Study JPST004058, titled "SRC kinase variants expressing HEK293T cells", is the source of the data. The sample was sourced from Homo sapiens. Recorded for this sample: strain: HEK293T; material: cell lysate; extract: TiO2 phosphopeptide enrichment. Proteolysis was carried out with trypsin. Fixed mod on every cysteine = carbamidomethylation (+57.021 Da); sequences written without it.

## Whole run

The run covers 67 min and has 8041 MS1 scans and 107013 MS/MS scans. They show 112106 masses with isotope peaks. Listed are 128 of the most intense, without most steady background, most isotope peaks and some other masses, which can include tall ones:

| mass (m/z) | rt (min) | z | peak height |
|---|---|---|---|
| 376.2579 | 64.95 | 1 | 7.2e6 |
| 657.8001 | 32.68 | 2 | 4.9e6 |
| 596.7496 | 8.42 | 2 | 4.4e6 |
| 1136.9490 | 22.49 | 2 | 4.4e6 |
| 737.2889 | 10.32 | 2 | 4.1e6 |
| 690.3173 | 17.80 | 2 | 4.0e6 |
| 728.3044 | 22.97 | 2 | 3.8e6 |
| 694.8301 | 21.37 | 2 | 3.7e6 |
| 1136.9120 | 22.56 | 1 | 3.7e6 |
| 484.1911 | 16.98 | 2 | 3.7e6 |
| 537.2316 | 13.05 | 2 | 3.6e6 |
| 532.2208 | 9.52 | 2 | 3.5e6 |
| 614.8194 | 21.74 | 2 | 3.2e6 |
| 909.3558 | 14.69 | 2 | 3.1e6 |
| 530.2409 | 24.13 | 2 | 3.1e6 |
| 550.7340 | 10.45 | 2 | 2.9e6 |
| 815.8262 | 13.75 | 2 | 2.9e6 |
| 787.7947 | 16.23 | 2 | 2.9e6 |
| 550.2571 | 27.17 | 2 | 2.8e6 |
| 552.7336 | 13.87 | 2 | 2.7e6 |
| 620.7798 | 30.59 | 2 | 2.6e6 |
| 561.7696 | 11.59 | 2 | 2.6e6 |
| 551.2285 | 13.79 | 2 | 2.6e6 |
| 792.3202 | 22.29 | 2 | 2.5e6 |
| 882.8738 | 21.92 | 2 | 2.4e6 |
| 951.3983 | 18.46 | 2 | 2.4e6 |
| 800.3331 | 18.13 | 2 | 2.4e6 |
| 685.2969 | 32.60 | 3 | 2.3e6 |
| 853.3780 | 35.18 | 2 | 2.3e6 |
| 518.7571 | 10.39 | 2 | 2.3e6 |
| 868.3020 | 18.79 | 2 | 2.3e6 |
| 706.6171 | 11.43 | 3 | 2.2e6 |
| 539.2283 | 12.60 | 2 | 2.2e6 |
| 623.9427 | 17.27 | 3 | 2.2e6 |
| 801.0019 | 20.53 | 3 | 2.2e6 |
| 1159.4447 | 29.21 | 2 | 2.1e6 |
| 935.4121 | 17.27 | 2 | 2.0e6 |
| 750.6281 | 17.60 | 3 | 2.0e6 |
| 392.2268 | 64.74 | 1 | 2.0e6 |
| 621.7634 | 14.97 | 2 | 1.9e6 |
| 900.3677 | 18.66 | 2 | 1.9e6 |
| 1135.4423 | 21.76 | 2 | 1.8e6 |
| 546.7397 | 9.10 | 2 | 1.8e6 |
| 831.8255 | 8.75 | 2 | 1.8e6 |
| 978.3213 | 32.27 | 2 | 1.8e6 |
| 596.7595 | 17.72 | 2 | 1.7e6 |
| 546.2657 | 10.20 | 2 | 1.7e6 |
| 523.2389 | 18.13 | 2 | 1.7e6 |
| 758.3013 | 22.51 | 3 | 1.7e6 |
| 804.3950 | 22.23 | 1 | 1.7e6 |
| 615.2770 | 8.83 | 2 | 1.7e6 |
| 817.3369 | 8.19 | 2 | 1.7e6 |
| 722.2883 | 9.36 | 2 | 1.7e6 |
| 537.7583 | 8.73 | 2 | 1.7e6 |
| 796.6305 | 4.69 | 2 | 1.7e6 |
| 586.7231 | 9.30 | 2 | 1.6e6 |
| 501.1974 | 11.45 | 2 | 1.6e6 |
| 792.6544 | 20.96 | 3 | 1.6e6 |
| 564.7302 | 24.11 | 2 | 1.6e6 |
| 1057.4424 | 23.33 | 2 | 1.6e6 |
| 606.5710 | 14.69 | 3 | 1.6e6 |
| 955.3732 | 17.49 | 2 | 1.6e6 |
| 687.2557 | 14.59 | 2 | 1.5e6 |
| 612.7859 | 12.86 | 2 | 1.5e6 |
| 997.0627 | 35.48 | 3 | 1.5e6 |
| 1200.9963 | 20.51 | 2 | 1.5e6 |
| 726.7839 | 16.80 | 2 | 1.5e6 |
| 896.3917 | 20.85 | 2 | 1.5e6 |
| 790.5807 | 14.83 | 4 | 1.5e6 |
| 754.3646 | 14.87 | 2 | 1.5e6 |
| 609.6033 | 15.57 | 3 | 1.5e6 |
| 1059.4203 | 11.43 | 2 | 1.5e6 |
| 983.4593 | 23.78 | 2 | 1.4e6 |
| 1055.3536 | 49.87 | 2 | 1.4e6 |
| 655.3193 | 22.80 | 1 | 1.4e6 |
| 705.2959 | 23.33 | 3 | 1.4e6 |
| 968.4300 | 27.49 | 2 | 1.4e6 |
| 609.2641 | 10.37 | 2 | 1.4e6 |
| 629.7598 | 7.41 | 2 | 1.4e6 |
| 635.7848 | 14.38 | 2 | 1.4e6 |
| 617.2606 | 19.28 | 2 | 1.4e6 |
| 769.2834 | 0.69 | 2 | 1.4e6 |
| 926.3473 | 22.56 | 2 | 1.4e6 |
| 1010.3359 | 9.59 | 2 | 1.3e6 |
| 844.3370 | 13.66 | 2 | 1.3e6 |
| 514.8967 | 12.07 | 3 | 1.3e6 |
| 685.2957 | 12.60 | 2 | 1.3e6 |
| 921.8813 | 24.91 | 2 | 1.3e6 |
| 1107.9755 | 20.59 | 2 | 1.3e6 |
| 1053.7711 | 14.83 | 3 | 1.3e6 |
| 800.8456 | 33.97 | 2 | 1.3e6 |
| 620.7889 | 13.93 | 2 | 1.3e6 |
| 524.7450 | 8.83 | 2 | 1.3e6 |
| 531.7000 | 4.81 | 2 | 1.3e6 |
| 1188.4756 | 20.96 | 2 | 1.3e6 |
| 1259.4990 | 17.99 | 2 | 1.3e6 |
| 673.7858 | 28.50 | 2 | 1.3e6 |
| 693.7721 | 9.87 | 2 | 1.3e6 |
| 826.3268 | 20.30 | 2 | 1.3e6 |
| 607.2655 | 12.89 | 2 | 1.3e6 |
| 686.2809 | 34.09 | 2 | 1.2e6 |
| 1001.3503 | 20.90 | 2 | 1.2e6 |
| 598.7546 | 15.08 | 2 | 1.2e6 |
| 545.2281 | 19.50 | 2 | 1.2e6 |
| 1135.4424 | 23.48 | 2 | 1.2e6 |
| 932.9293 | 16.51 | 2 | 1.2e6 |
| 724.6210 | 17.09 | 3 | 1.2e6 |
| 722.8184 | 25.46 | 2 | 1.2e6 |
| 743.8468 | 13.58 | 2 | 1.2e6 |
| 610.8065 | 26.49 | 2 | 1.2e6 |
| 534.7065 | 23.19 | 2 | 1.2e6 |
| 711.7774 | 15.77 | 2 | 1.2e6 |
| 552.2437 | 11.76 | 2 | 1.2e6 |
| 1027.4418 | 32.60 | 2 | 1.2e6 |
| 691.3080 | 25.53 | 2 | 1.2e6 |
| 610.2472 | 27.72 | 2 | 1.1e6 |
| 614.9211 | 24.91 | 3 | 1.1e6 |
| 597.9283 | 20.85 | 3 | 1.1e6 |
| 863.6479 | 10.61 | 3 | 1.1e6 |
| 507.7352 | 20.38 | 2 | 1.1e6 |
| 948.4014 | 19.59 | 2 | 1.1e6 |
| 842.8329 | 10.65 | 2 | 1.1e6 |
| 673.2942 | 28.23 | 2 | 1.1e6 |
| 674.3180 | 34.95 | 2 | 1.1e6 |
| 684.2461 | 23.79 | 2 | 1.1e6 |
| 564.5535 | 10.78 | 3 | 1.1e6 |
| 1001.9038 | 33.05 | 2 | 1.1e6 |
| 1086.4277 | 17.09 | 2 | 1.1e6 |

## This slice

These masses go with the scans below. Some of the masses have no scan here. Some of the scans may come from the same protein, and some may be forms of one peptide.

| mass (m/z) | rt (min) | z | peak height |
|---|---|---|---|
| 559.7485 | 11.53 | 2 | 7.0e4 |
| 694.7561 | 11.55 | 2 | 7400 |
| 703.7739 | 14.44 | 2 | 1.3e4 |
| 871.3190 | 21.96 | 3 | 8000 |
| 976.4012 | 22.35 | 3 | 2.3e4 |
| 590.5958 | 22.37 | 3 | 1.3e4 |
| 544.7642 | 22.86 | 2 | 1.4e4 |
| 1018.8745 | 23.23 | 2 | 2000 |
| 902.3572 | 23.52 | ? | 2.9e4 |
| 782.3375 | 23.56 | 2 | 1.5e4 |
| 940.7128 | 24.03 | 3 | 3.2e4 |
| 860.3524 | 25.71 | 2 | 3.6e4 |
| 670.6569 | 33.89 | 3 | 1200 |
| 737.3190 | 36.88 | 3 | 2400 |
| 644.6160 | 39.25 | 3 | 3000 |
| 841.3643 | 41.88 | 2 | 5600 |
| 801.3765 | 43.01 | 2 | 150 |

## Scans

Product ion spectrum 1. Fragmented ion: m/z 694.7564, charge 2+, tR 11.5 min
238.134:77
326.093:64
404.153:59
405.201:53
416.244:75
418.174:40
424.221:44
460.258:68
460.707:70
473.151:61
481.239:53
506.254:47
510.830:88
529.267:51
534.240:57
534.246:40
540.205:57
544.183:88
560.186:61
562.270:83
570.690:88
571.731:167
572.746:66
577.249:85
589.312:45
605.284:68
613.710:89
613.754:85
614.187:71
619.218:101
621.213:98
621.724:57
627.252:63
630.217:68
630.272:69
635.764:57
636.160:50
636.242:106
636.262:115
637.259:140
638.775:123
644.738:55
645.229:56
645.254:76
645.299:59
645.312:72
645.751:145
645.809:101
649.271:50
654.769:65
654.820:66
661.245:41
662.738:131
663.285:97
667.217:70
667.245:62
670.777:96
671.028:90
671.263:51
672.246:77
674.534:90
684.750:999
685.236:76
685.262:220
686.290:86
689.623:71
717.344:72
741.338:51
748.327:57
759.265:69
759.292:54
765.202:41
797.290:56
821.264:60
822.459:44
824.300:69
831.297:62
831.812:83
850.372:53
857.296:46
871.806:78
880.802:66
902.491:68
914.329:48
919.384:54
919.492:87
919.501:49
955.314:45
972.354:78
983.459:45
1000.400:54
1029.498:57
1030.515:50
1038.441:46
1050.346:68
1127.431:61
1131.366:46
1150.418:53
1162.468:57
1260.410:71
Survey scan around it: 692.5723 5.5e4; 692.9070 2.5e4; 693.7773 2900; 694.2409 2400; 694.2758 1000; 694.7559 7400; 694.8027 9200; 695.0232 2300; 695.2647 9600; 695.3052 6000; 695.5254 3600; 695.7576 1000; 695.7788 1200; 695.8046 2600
Fragment annotation: [(418.174, "b4"), (529.267, "y5-H3PO4"), (630.217, "b6-NH3"), (857.296, "y7"), (1127.431, "y10")]
Candidate: TCGVNDDES(+79.97)PSK
Confidence: uncertain
Also possible: TCGVNDDESPS(+79.97)K, outside chance
Too few site-determining ions to place the modification firmly.

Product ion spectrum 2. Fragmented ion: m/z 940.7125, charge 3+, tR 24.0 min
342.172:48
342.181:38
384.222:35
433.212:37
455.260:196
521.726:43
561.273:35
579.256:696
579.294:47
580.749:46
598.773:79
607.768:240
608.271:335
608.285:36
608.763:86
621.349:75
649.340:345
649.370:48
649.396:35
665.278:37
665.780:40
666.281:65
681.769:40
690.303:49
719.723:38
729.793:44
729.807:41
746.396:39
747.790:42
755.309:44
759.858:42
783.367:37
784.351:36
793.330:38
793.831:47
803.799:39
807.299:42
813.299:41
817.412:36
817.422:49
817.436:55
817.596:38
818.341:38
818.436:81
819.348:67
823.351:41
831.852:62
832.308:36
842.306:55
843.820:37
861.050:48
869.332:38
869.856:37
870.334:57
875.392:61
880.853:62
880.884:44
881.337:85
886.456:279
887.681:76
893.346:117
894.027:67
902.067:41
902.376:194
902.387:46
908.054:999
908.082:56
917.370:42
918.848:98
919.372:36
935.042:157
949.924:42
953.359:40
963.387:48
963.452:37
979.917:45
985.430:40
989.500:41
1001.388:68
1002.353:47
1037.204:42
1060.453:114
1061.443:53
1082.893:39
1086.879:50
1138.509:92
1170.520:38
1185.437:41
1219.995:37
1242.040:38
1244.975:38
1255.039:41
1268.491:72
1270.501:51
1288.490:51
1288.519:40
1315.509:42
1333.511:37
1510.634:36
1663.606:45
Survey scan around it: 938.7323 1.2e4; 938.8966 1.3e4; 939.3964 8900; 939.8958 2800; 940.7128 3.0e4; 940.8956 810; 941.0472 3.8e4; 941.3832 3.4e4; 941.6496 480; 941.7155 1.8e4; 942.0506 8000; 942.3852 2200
Fragment annotation: [(342.181, "b5"), (455.260, "b6"), (521.726, "y10-H2O++"), (561.273, "y5"), (579.256, "y11++"), (598.773, "y12-H2O++"), (607.768, "y12++"), (608.271, "y12++ iso1"), (621.349, "a8"), (649.340, "b8"), (665.278, "y13++"), (665.780, "y13++ iso1"), (666.281, "y13++ iso2"), (681.769, "b15++"), (690.303, "y6"), (729.807, "y14++"), (746.396, "b9"), (803.799, "b17++"), (813.299, "y15++"), (817.436, "b10"), (819.348, "y7"), (831.852, "b19-H3PO4++"), (832.308, "b18++"), (869.856, "y18-H3PO4++"), (870.334, "y17++"), (880.853, "b19++"), (886.456, "b11-H3PO4"), (893.346, "y27+++"), (908.054, "p-H3PO4+++"), (918.848, "y18++"), (935.042, "p-NH3+++"), (953.359, "y19-H3PO4++"), (963.387, "y9"), (1001.388, "b22++"), (1002.353, "y19++"), (1060.453, "y10"), (1138.509, "b13"), (1255.039, "y26-H3PO4++"), (1268.491, "y25++"), (1663.606, "b18")]
Candidate: AAAAGLGHPAS(+79.97)PGGS(+79.97)EDGPPGSEEEDAAR
Confidence: secure
Also possible: none found

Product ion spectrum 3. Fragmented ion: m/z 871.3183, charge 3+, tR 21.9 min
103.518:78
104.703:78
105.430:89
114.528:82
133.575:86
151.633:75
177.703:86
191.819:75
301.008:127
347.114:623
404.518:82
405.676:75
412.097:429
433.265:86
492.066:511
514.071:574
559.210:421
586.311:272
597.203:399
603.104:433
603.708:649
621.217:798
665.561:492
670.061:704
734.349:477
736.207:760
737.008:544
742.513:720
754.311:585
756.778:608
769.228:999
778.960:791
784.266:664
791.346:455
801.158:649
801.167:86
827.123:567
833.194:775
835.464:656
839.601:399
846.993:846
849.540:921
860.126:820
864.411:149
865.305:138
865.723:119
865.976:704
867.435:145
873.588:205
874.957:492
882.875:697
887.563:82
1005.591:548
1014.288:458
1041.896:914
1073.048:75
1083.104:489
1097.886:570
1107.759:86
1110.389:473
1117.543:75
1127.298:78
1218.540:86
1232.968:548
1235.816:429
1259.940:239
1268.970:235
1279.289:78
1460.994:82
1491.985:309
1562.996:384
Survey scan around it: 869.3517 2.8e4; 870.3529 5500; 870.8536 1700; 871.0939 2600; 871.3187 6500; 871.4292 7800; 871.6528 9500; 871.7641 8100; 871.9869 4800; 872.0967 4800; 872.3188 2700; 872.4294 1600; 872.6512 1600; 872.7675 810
Fragment annotation: no assignments
Candidate: no peptide assigned

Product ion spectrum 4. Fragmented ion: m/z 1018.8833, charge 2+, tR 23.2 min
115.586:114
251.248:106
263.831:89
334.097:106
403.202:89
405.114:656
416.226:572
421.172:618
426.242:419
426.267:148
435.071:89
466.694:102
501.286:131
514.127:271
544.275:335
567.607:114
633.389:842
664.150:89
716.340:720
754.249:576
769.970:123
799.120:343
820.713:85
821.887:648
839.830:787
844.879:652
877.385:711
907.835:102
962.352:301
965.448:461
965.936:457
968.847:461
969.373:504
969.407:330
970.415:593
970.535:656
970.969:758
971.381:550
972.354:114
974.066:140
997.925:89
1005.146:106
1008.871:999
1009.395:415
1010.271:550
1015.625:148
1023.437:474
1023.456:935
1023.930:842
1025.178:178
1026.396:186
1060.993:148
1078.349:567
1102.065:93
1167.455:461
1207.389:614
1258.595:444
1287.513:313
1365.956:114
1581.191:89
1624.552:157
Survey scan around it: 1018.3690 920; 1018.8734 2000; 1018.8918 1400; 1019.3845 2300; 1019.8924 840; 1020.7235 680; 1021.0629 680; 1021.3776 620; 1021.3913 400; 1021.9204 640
Fragment annotation: [(416.226, "y4"), (421.172, "b4"), (544.275, "y5"), (716.340, "y7")]
Candidate: AYADSYYY(+79.97)EDGDQPGSR
Confidence: uncertain
Also possible: AYADSYY(+79.97)YEDGDQPGSR, outside chance; AYADSY(+79.97)YYEDGDQPGSR, outside chance
Too few site-determining ions to place the modification firmly.

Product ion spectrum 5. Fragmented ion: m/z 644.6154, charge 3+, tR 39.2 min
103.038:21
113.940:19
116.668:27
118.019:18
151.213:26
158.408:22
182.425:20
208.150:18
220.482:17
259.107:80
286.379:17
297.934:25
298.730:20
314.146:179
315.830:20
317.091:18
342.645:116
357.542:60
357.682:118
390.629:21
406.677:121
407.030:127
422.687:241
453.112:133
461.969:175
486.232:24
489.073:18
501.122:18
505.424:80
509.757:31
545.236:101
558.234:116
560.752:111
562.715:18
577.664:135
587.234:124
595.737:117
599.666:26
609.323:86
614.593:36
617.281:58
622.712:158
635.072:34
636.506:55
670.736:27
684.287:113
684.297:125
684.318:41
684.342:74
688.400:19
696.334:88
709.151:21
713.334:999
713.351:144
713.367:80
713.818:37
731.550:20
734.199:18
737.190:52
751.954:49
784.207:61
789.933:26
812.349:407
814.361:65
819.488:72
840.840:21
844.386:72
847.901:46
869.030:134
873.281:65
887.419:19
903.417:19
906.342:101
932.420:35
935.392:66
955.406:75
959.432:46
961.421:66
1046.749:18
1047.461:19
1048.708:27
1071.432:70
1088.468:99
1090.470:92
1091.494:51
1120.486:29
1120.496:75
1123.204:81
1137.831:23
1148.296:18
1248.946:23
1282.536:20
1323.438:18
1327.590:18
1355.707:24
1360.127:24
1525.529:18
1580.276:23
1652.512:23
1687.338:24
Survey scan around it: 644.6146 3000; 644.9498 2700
Fragment annotation: [(342.645, "b6++"), (406.677, "b7++"), (422.687, "y6++"), (560.752, "y8++"), (684.297, "b6"), (713.334, "y5"), (812.349, "b7"), (844.386, "y6"), (955.406, "y7-H2O"), (959.432, "b8"), (1071.432, "b9-NH3"), (1088.468, "b9"), (1120.486, "y8")]
Candidate: DRDPEAQFEMPY(+79.97)VVR
Confidence: probable
Also possible: none found

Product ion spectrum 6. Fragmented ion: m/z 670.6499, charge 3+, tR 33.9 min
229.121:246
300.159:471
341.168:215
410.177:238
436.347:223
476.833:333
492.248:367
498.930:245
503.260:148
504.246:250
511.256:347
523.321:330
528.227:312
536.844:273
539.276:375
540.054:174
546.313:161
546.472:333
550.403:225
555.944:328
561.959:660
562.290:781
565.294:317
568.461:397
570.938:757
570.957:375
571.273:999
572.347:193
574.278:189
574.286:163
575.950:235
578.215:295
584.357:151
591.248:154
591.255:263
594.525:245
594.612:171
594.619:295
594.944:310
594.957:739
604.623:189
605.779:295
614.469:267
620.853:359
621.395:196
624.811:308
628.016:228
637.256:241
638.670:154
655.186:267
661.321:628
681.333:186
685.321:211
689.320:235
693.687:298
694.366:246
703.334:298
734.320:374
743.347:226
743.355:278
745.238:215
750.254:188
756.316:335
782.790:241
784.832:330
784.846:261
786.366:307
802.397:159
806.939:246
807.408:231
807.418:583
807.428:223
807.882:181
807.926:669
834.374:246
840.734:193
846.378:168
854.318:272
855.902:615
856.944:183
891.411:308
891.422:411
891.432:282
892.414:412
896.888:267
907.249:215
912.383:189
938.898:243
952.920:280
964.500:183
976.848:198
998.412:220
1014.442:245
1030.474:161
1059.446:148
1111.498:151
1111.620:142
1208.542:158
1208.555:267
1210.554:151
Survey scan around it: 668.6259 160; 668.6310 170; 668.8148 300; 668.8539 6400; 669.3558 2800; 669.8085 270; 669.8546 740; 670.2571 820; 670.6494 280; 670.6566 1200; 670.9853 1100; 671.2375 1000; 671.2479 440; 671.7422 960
Fragment annotation: [(229.121, "b2"), (300.159, "b3"), (341.168, "y6++"), (570.938, "y15+++"), (571.273, "y15+++ iso1"), (594.619, "y16+++"), (661.321, "y12++"), (681.333, "y6"), (689.320, "b6"), (802.397, "b7"), (855.902, "y15++"), (891.422, "y16++"), (896.888, "b16++"), (998.412, "y9"), (1111.498, "y10"), (1208.555, "y11")]
Candidate: VEAPEYIPISDDPKAS(+79.97)AK
Confidence: probable
Also possible: none found

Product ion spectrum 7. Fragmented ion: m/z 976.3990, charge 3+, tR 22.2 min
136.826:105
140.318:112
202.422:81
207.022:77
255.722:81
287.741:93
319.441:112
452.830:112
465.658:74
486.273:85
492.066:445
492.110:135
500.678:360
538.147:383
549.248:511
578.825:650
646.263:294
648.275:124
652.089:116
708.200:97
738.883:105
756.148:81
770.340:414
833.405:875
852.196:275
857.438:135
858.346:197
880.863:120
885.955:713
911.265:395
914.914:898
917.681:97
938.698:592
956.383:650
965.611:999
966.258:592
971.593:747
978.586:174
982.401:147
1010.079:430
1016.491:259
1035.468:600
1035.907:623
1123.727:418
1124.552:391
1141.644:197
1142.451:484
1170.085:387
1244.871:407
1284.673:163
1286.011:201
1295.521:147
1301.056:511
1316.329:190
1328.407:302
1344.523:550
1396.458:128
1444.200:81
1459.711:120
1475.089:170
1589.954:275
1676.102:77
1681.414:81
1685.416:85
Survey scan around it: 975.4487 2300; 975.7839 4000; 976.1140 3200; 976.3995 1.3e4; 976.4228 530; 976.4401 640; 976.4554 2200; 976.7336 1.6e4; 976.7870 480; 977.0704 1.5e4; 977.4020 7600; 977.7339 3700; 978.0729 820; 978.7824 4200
Fragment annotation: [(646.263, "b6"), (770.340, "y6"), (858.346, "b8"), (938.698, "y25+++"), (956.383, "y16++"), (1286.011, "y23++"), (1344.523, "b13-NH3")]
Candidate: LQDSSDPDTGSEEEGSSRLS(+79.97)PPHS(+79.97)PR
Confidence: uncertain
Also possible: LQDSSDPDTGSEEEGSS(+79.97)RLSPPHS(+79.97)PR, outside chance; LQDSSDPDTGSEEEGS(+79.97)SRLSPPHS(+79.97)PR, outside chance
Too few site-determining ions to place the modification firmly.

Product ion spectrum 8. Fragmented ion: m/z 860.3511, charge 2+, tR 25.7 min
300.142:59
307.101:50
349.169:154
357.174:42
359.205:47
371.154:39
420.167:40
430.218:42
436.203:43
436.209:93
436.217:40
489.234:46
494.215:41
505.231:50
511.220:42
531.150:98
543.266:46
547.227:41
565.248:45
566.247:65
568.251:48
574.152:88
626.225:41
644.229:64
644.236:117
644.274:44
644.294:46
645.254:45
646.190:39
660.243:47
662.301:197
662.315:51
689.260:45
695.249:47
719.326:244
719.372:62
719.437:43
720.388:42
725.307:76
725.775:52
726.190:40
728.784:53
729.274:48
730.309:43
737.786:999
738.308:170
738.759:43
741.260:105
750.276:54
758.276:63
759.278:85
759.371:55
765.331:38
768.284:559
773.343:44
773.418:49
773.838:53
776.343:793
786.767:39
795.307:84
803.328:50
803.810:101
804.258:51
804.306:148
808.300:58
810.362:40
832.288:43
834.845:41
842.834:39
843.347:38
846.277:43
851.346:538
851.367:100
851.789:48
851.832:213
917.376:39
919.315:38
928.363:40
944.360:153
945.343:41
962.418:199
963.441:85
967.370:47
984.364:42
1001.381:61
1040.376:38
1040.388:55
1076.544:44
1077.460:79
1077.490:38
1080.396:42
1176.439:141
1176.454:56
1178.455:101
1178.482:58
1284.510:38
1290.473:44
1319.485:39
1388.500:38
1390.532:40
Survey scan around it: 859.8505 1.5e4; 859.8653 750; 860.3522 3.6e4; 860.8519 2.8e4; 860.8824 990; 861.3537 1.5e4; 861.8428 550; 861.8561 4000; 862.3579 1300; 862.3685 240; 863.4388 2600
Fragment annotation: [(349.169, "y3"), (371.154, "internal GPES"), (436.203, "y4"), (531.150, "internal ASEY(+79.97)"), (547.227, "y5-H2O"), (565.248, "y5"), (574.152, "internal SEY(+79.97)N"), (626.225, "b5-H2O"), (644.236, "b5"), (644.294, "y6-H2O"), (660.243, "y11++"), (662.301, "y6"), (719.326, "y7"), (741.260, "b6-NH3"), (758.276, "b6"), (759.278, "y13-H2O++"), (768.284, "y13++"), (776.343, "y8"), (795.307, "y14-NH3++"), (803.810, "y14++"), (804.306, "y14++ iso1"), (851.346, "p-H2O++"), (851.832, "p-NH3++"), (944.360, "b7"), (962.418, "y9"), (984.364, "b8-NH3"), (1001.381, "b8"), (1040.388, "b9-H2O"), (1284.510, "b11"), (1319.485, "y11")]
Candidate: LASEY(+79.97)NWGGPESSDK
Confidence: secure
Also possible: none found

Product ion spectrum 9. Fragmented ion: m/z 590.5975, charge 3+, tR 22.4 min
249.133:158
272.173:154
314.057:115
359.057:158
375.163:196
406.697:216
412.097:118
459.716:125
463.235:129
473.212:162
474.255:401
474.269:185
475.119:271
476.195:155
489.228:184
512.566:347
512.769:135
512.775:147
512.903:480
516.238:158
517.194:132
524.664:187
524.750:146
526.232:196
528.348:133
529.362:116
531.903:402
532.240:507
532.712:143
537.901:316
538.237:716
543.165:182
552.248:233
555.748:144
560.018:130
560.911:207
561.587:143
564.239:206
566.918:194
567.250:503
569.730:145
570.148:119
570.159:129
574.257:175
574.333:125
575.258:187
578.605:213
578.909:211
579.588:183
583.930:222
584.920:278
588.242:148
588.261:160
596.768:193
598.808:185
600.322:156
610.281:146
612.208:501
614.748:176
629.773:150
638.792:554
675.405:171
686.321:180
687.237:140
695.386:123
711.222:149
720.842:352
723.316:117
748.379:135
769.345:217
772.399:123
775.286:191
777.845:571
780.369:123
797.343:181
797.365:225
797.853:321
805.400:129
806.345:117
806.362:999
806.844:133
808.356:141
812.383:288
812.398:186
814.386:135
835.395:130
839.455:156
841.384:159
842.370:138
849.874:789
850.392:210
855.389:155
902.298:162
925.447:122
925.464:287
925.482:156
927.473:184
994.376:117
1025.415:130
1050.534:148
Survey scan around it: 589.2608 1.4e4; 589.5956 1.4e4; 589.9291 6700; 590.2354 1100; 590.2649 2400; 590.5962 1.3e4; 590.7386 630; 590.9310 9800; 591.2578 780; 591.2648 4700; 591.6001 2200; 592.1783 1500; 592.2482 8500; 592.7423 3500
Fragment annotation: no assignments
Candidate: unidentified

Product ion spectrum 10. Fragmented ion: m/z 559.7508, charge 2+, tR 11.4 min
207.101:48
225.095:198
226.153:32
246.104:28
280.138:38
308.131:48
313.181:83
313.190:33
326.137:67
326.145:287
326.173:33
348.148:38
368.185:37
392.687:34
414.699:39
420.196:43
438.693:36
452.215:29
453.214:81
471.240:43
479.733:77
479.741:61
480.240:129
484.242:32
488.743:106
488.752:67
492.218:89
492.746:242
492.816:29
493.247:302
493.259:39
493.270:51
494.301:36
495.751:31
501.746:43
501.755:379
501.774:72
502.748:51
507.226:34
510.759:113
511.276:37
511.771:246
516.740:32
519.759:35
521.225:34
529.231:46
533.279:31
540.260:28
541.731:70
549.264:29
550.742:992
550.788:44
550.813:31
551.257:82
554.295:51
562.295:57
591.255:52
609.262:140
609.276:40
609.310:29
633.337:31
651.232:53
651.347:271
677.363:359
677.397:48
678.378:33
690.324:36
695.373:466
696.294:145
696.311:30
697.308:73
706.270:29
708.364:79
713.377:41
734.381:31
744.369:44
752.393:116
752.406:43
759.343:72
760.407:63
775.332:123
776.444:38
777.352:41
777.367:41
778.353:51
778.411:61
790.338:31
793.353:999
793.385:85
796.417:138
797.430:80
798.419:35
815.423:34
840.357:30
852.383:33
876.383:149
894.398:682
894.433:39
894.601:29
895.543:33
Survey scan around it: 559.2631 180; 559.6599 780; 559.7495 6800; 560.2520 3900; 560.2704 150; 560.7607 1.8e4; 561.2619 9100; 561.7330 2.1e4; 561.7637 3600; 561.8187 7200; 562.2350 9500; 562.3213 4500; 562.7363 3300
Fragment annotation: [(225.095, "b2"), (226.153, "y2-H2O"), (308.131, "b3-H2O"), (313.190, "y3-H3PO4"), (326.145, "b3"), (438.693, "y8-H2O++"), (492.218, "b5-H2O"), (507.226, "y9-H2O++"), (510.759, "p-H3PO4++"), (550.742, "p-H2O++"), (591.255, "y5-H2O"), (609.262, "y5"), (690.324, "b7-H2O"), (695.373, "y7-H3PO4"), (696.294, "y6"), (775.332, "y7-H2O"), (777.352, "b8-H3PO4"), (793.353, "y7"), (796.417, "y8-H3PO4"), (876.383, "y8-H2O"), (894.398, "y8")]
Candidate: SHTPSPTS(+79.97)PK
Confidence: probable
Also possible: none found

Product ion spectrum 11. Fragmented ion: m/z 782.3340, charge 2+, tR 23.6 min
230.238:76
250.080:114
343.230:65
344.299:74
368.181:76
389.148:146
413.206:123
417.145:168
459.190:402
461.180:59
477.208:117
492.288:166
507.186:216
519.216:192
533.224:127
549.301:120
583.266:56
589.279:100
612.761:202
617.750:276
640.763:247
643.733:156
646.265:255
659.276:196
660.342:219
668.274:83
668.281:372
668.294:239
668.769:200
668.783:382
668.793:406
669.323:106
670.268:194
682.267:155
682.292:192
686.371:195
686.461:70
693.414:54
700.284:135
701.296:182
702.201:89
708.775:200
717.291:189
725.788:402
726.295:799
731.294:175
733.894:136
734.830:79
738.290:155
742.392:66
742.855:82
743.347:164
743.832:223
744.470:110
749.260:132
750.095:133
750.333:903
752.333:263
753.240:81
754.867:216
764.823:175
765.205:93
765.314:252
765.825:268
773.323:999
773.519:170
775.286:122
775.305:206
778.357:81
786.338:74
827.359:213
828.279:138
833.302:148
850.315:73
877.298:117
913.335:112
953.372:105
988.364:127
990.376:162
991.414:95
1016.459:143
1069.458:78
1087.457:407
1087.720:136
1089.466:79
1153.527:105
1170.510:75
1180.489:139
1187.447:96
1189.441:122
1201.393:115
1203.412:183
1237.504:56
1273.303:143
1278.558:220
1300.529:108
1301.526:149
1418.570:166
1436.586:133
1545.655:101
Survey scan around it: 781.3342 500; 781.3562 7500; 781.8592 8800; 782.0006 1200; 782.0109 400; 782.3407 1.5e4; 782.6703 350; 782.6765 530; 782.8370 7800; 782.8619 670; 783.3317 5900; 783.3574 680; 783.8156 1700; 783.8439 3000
Fragment annotation: [(343.230, "y3-H2O"), (459.190, "b4-H2O"), (492.288, "y4"), (549.301, "y5"), (617.750, "y10++"), (643.733, "b11-H2O++"), (659.276, "y11-H2O++"), (668.274, "y11++"), (725.788, "y12++"), (750.333, "p-CH4SO++"), (773.323, "p-H2O++"), (1069.458, "y9-H2O"), (1087.457, "y9"), (1203.412, "b10")]
Candidate: IDTM(+15.99)GTY(+79.97)HGMTLK
Confidence: secure
Also possible: none found

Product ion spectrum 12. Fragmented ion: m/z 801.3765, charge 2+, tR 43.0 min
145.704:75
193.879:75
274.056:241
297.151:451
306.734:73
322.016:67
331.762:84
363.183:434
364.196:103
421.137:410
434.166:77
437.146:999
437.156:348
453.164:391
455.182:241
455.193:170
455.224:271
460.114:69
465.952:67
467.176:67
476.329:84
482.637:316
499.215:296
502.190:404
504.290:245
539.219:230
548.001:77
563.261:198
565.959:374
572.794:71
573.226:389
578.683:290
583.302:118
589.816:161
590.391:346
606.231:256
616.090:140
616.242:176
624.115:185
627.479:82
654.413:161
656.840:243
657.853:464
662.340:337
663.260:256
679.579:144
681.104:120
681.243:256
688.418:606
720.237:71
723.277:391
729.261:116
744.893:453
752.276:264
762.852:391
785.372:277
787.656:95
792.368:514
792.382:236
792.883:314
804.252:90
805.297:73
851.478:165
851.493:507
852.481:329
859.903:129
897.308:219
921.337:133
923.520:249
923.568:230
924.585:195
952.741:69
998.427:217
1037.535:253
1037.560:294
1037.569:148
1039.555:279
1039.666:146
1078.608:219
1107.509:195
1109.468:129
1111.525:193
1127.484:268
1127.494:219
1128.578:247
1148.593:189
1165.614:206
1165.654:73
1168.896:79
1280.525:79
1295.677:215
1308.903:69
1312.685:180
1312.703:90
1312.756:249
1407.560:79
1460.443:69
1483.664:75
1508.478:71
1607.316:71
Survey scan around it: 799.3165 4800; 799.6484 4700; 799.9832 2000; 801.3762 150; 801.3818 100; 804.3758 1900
Fragment annotation: [(363.183, "y3"), (437.146, "b3"), (583.302, "y10++"), (656.840, "y11++"), (688.418, "y6"), (792.368, "p-H2O++"), (851.493, "y7"), (897.308, "b7-NH3"), (1037.560, "y9"), (1109.468, "b9-NH3"), (1148.593, "y10-NH3"), (1165.614, "y10"), (1295.677, "y11-NH3"), (1312.685, "y11")]
Candidate: CEFQDAYVLLSEK
Confidence: secure
Also possible: none found

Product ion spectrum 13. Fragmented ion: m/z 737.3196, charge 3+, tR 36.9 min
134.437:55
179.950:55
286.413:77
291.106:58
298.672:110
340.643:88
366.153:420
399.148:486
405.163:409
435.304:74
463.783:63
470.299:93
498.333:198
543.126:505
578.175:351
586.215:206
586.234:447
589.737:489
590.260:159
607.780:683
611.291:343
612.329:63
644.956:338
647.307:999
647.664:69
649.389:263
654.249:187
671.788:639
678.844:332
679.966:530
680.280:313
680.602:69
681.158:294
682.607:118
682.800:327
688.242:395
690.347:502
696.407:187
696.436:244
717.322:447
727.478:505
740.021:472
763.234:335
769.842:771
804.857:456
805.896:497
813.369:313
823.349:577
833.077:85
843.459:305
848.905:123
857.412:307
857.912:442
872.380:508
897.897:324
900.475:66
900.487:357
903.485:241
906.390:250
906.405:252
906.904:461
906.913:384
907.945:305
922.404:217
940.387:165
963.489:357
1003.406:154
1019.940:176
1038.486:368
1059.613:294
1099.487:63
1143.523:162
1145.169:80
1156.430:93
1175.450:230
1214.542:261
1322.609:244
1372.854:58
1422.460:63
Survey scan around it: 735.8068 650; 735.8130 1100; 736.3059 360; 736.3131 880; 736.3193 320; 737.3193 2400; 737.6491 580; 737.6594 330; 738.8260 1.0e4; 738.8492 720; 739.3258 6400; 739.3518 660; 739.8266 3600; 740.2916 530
Fragment annotation: [(399.148, "b4"), (405.163, "internal SSET"), (611.291, "y11++"), (654.249, "b6-H2O"), (679.966, "y18+++"), (717.322, "y13-H2O++"), (769.842, "y14++"), (804.857, "y15-NH3++"), (813.369, "y15++"), (823.349, "y7"), (857.412, "y16-H3PO4++"), (857.912, "y16-H3PO4++ iso1"), (897.897, "y16-NH3++"), (906.405, "y16++"), (906.904, "y16++ iso1"), (906.913, "y16++ iso1"), (922.404, "y8"), (1175.450, "b11"), (1322.609, "y12")]
Candidate: GDPEWSSETDALVGSRLS(+79.97)HS
Confidence: uncertain
Also possible: GDPEWSSETDALVGSRLSHS(+79.97), outside chance; GDPEWSSETDALVGS(+79.97)RLSHS, outside chance
Too few site-determining ions to place the modification firmly.

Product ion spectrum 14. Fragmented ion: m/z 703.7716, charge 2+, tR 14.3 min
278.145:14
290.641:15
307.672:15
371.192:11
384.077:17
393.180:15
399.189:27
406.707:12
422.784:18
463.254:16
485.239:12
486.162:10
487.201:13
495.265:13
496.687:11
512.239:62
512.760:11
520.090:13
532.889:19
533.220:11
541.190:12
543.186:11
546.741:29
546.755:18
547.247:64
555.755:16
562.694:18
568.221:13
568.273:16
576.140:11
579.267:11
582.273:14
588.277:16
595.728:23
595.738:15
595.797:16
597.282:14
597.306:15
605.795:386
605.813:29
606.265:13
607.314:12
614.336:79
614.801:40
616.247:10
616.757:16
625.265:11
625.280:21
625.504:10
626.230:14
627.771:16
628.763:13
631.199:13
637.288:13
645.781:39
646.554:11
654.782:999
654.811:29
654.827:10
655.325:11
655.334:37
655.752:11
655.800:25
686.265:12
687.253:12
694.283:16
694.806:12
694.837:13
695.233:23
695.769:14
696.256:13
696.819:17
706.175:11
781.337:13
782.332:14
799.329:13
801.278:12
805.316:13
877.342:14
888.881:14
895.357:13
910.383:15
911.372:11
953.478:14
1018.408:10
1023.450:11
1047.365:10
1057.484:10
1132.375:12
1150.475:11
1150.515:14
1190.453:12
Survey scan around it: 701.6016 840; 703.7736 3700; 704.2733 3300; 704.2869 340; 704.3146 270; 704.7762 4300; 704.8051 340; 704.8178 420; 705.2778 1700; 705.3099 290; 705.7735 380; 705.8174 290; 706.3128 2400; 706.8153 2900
Fragment annotation: [(307.672, "y5++"), (384.077, "b3"), (399.189, "b4-H3PO4"), (406.707, "y7-H3PO4++"), (463.254, "y8-H3PO4++"), (512.239, "y8++"), (543.186, "b9-H2O++"), (546.741, "y9-H3PO4++"), (595.738, "y9++"), (597.306, "y5-NH3"), (614.336, "y5"), (654.782, "p-H3PO4++"), (695.233, "b6-H3PO4"), (781.337, "y6"), (910.383, "y7"), (1023.450, "y8"), (1190.453, "y9")]
Candidate: SES(+79.97)LES(+79.97)PRGER
Confidence: favoured
Also possible: S(+79.97)ESLES(+79.97)PRGER, outside chance
Too few site-determining ions to place the modification firmly.

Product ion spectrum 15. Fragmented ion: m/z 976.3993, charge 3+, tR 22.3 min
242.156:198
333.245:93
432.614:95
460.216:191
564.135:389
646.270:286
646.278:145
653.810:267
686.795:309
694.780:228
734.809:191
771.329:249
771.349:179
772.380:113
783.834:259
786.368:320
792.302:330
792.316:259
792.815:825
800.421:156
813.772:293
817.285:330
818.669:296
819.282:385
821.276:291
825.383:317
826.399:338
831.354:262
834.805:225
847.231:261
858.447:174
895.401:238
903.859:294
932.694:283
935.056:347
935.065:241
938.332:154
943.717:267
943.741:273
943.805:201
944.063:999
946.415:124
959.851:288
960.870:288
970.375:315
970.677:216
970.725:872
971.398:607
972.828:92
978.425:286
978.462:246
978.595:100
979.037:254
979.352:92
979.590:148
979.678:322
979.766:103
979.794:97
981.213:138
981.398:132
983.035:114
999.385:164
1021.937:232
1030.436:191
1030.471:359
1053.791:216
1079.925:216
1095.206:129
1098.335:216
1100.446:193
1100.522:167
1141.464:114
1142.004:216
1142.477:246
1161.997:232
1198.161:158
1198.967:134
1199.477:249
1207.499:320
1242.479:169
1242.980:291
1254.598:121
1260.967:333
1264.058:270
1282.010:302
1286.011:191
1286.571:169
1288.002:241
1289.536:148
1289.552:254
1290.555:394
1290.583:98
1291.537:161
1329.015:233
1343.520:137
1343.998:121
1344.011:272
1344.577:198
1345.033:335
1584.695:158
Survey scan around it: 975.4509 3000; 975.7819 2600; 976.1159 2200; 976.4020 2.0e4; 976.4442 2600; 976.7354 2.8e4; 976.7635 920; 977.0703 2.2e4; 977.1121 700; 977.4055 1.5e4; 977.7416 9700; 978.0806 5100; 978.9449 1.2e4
Fragment annotation: [(646.270, "b6"), (783.834, "y13++"), (903.859, "y15-H2O++"), (943.741, "p-H3PO4+++"), (970.725, "p-NH3+++"), (999.385, "b10-NH3"), (1030.436, "b20-H3PO4++"), (1141.464, "y20++"), (1198.967, "y21++"), (1199.477, "y21++ iso1"), (1242.479, "y22++"), (1242.980, "y22++ iso1"), (1286.011, "y23++"), (1343.520, "y24++"), (1344.011, "y24++ iso1")]
Candidate: LQDSSDPDTGSEEEGSSRLS(+79.97)PPHS(+79.97)PR
Confidence: uncertain
Also possible: LQDSSDPDTGSEEEGSS(+79.97)RLS(+79.97)PPHSPR, outside chance; LQDSSDPDTGSEEEGS(+79.97)SRLS(+79.97)PPHSPR, outside chance; LQDSSDPDTGSEEEGSS(+79.97)RLSPPHS(+79.97)PR, outside chance
Too few site-determining ions to place the modification firmly.

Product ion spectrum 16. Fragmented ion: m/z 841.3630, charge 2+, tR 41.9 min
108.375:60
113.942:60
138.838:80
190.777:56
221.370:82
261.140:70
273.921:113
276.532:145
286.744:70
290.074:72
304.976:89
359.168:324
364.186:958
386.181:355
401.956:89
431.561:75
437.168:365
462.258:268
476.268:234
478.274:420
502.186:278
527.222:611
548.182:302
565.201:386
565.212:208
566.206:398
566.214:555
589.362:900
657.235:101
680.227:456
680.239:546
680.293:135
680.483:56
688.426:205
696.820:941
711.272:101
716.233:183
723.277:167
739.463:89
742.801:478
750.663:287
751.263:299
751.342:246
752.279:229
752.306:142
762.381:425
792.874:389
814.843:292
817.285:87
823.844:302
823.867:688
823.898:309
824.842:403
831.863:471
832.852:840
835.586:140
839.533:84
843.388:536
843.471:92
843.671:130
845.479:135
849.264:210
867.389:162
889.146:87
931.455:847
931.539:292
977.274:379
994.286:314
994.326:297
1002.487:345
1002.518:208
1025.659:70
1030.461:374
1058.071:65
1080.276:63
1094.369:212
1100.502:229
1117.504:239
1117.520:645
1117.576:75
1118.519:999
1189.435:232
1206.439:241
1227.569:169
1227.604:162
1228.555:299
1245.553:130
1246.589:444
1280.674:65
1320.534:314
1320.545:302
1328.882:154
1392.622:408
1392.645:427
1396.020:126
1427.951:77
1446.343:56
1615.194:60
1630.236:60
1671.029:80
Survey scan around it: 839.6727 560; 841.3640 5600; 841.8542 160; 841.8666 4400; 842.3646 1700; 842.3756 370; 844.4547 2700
Compared with scan 12, this peptide measures about 79.97 Da heavier. The peaks in common include scan 12's y6. Moved by the same mass, divided by the ion's charge: that scan's y7 to 931.455, y9 to 1117.520, y11 to 1392.645, y11++ to 696.820.
Fragment annotation: [(476.268, "y4"), (527.222, "internal AY(+79.97)VL"), (548.182, "b4-NH3"), (565.212, "b4"), (589.362, "y5"), (680.239, "b5"), (688.426, "y6"), (696.820, "y11++"), (723.277, "a6"), (751.263, "b6"), (832.852, "p-NH3++"), (931.455, "y7"), (977.274, "b7-NH3"), (994.286, "b7"), (1002.487, "y8"), (1100.502, "y9-NH3"), (1117.520, "y9"), (1189.435, "b9-NH3"), (1206.439, "b9"), (1227.569, "y10-H2O"), (1228.555, "y10-NH3"), (1245.553, "y10"), (1392.645, "y11")]
Candidate: CEFQDAY(+79.97)VLLSEK
Confidence: secure
Also possible: none found

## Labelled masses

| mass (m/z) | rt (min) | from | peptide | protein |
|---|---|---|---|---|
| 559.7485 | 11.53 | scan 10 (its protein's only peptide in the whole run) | SHTPSPTS(+79.97)PK | CAP2 (rests on one peptide) |
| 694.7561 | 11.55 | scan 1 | TCGVNDDES(+79.97)PSK (site uncertain) | HELB |
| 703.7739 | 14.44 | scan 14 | SES(+79.97)LES(+79.97)PRGER (site uncertain) | ARHGEF2 |
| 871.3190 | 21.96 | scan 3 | not assigned | - |
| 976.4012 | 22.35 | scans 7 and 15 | LQDSSDPDTGSEEEGSSRLS(+79.97)PPHS(+79.97)PR (uncertain) | ARHGEF2, if the peptide is right |
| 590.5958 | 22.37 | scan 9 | not assigned | - |
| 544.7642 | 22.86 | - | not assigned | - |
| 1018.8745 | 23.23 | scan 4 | AYADSYYY(+79.97)EDGDQPGSR (site uncertain) | CCDC50 |
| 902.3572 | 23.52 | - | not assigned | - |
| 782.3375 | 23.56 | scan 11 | IDTM(+15.99)GTY(+79.97)HGMTLK | CDC73 |
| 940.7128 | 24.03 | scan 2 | AAAAGLGHPAS(+79.97)PGGS(+79.97)EDGPPGSEEEDAAR | ARID3A |
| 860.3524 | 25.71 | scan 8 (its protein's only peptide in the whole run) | LASEY(+79.97)NWGGPESSDK | SCYL1 (rests on one peptide) |
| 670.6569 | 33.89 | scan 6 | VEAPEYIPISDDPKAS(+79.97)AK | KNOP1 |
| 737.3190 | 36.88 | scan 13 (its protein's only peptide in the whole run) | GDPEWSSETDALVGSRLS(+79.97)HS (site uncertain) | TMEM179B (rests on one peptide) |
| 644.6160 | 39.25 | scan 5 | DRDPEAQFEMPY(+79.97)VVR | PRMT5 |
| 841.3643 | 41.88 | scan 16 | CEFQDAY(+79.97)VLLSEK | HSPD1 |
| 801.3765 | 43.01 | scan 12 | CEFQDAYVLLSEK | HSPD1 |